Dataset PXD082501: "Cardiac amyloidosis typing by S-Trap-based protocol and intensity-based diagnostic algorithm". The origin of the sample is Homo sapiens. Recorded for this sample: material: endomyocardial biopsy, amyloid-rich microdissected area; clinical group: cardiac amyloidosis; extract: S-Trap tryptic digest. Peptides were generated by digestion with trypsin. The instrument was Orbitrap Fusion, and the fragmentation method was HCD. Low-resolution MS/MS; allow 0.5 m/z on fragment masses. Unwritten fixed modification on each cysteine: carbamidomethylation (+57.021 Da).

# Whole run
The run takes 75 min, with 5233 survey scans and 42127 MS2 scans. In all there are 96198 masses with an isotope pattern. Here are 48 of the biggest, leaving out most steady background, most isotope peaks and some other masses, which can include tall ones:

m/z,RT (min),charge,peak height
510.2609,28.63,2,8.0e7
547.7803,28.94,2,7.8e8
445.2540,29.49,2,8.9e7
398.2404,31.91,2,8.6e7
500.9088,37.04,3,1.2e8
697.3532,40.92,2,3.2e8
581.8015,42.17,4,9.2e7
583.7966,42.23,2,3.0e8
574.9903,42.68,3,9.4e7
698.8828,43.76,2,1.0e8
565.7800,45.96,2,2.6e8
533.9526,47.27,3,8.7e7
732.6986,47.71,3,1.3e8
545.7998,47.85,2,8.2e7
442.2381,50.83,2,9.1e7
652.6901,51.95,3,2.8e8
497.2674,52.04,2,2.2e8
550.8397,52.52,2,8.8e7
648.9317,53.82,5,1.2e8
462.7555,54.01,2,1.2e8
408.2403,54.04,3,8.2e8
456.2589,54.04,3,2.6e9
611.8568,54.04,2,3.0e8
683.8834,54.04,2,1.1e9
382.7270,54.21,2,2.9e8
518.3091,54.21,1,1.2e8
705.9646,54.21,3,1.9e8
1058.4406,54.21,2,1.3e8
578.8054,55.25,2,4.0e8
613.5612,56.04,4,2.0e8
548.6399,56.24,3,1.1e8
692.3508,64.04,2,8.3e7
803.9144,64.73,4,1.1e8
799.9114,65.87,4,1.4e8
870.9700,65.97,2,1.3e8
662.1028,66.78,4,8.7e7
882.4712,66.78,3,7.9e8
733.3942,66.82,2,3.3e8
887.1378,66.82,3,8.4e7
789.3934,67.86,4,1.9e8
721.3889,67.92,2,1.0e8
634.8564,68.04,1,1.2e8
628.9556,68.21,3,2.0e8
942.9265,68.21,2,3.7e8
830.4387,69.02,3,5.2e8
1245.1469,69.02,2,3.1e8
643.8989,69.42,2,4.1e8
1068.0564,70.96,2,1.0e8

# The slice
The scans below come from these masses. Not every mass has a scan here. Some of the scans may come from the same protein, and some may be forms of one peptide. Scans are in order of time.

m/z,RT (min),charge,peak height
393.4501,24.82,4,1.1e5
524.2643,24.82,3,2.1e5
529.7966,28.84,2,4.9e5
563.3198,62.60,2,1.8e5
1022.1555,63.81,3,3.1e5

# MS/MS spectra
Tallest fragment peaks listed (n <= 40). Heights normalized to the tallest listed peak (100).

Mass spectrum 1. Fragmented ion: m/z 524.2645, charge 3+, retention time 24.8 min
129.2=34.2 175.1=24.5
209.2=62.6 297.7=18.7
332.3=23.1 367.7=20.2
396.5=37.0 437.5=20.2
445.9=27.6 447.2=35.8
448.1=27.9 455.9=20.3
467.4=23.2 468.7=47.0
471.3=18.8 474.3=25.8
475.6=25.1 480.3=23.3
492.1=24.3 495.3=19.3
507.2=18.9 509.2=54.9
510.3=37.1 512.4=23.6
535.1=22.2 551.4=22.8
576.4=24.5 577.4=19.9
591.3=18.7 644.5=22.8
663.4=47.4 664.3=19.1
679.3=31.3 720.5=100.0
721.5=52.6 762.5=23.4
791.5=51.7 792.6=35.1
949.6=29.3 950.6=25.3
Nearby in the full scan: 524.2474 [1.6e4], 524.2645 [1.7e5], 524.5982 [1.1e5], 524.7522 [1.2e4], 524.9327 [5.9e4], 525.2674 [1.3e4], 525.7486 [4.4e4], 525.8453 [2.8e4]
Assignments: y4 (576.4), y5 +S (663.4), y5^2 (332.3), y6 +G (720.5), y7 +A (791.5), y7^2 (396.5), y8^2 +T (447.2), y9 +G (949.6), b2 +AH (209.2), b5 +GQD (509.2), b7 +LG (679.3), y1-H2O (129.2), y12-H2O^2 (644.5), b10-H2O^2 (445.9), y9^2 or b14^3 (475.6), y5 iso1 (664.3), y6 iso1 (721.5)
Call: AHGQDLGTAGSCLRK [very strong, 99%]
Source protein: Collagen alpha-1(IV) chain (COL4A1, P02462)

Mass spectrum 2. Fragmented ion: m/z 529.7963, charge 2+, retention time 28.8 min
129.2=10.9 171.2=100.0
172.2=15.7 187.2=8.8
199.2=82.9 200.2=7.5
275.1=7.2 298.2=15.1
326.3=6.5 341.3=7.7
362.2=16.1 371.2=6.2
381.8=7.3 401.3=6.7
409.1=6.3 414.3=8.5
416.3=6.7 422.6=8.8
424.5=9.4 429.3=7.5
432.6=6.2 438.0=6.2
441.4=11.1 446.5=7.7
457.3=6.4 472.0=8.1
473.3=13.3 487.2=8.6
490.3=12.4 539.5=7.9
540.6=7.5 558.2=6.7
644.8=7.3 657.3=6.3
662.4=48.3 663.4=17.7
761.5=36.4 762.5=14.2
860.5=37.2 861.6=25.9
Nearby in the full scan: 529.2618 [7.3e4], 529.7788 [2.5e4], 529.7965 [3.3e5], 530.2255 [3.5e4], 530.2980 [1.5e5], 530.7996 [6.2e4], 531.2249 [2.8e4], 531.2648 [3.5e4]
Assignments: y3 +AGK (275.1), y4 +S (362.2), y5 +Q (490.3), y7 +GD (662.4), y8 +V (761.5), y9 +V (860.5), b2 +VV (199.2), b3 +V (298.2), y1-H2O (129.2), y2-NH3 (187.2), y5-NH3 (473.3), a2 (171.2), y7 iso1 (663.4), y8 iso1 (762.5), y9 iso1 (861.6)
Call: VVVVGDQSAGK [very strong, 99%]
Source protein: Dynamin-like GTPase OPA1, mitochondrial (OPA1, O60313)

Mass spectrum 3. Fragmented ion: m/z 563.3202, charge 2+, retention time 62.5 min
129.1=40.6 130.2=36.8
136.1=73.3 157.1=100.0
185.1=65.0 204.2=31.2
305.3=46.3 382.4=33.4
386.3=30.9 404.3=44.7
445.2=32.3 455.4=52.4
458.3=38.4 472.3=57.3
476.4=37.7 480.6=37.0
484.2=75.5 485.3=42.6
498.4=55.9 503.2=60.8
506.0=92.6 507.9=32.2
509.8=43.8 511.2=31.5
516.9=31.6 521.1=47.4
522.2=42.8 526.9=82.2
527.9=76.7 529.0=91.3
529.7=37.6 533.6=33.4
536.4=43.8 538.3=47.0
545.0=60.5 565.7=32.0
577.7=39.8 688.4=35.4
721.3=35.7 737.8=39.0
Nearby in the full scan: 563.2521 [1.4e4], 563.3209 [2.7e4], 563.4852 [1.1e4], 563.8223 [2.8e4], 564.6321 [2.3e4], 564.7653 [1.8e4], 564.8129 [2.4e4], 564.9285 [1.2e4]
Assignments: y2 +GK (204.2), y3 +T (305.3), y4 +V (404.3), y5 +V (503.2), y7 +FA (721.3), b2 +AL (185.1), y1-H2O (129.1), a2 (157.1), immonium Y (136.1)
Call: ALGYFAVVTGK [very strong, 98%]
Source protein: Dynamin-like GTPase OPA1, mitochondrial (OPA1, O60313)

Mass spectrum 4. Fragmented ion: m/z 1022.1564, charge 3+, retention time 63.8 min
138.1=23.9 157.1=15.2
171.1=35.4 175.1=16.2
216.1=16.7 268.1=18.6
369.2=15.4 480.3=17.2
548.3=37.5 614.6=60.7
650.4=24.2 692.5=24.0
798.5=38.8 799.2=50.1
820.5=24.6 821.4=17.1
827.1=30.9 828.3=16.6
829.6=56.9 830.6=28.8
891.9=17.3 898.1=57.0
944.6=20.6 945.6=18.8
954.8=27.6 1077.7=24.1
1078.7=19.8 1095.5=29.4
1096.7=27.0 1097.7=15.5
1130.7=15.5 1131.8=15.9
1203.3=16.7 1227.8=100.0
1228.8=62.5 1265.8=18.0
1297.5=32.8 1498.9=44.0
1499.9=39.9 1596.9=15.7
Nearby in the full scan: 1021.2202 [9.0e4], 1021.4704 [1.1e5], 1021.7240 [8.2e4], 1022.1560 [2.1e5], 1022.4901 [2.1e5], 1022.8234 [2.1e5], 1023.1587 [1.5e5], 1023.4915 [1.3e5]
Assignments: y1 +R (175.1), y6 (692.5), y7 +H (829.6), y8 +D (944.6), y10 +SV (1130.7), y11 +P (1227.8), y11^2 (614.6), y14 +P[Oxidation]GT (1498.9), y15^2 +P (798.5), y16^2 +G (827.1), y26^2 (1297.5), y24-H2O^2 (1203.3), y7 iso1 (830.6), y11 iso1 (1228.8), y14 iso1 (1499.9)
Call: GFP[Oxidation]GPP[Oxidation]GP[Oxidation]DGLPGSMGPP[Oxidation]GTPSVDHGFLVTR [very weak, 10%] or GFP[Oxidation]GPPGP[Oxidation]DGLP[Oxidation]GSMGPP[Oxidation]GTPSVDHGFLVTR [very weak, 10%] or GFP[Oxidation]GP[Oxidation]P[Oxidation]GPDGLPGSMGPP[Oxidation]GTPSVDHGFLVTR [very weak, 10%] or GFP[Oxidation]GP[Oxidation]PGPDGLP[Oxidation]GSMGPP[Oxidation]GTPSVDHGFLVTR [very weak, 5%]
Source protein: Collagen alpha-1(IV) chain (COL4A1, P02462), if the peptide is right

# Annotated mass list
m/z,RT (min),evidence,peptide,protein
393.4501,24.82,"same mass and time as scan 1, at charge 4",AHGQDLGTAGSCLRK,COL4A1
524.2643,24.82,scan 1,AHGQDLGTAGSCLRK,COL4A1
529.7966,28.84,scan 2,VVVVGDQSAGK,OPA1
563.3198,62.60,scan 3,ALGYFAVVTGK,OPA1
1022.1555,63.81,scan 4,GFP[Oxidation]GPP[Oxidation]GP[Oxidation]DGLPGSMGPP[Oxidation]GTPSVDHGFLVTR (only a guess),"COL4A1, if the peptide is right"

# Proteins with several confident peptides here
- Scans 2 and 3: 2 peptides of Dynamin-like GTPase OPA1, mitochondrial (OPA1, O60313). These scans cover residues 291-301 and 495-505 of its 960 residues.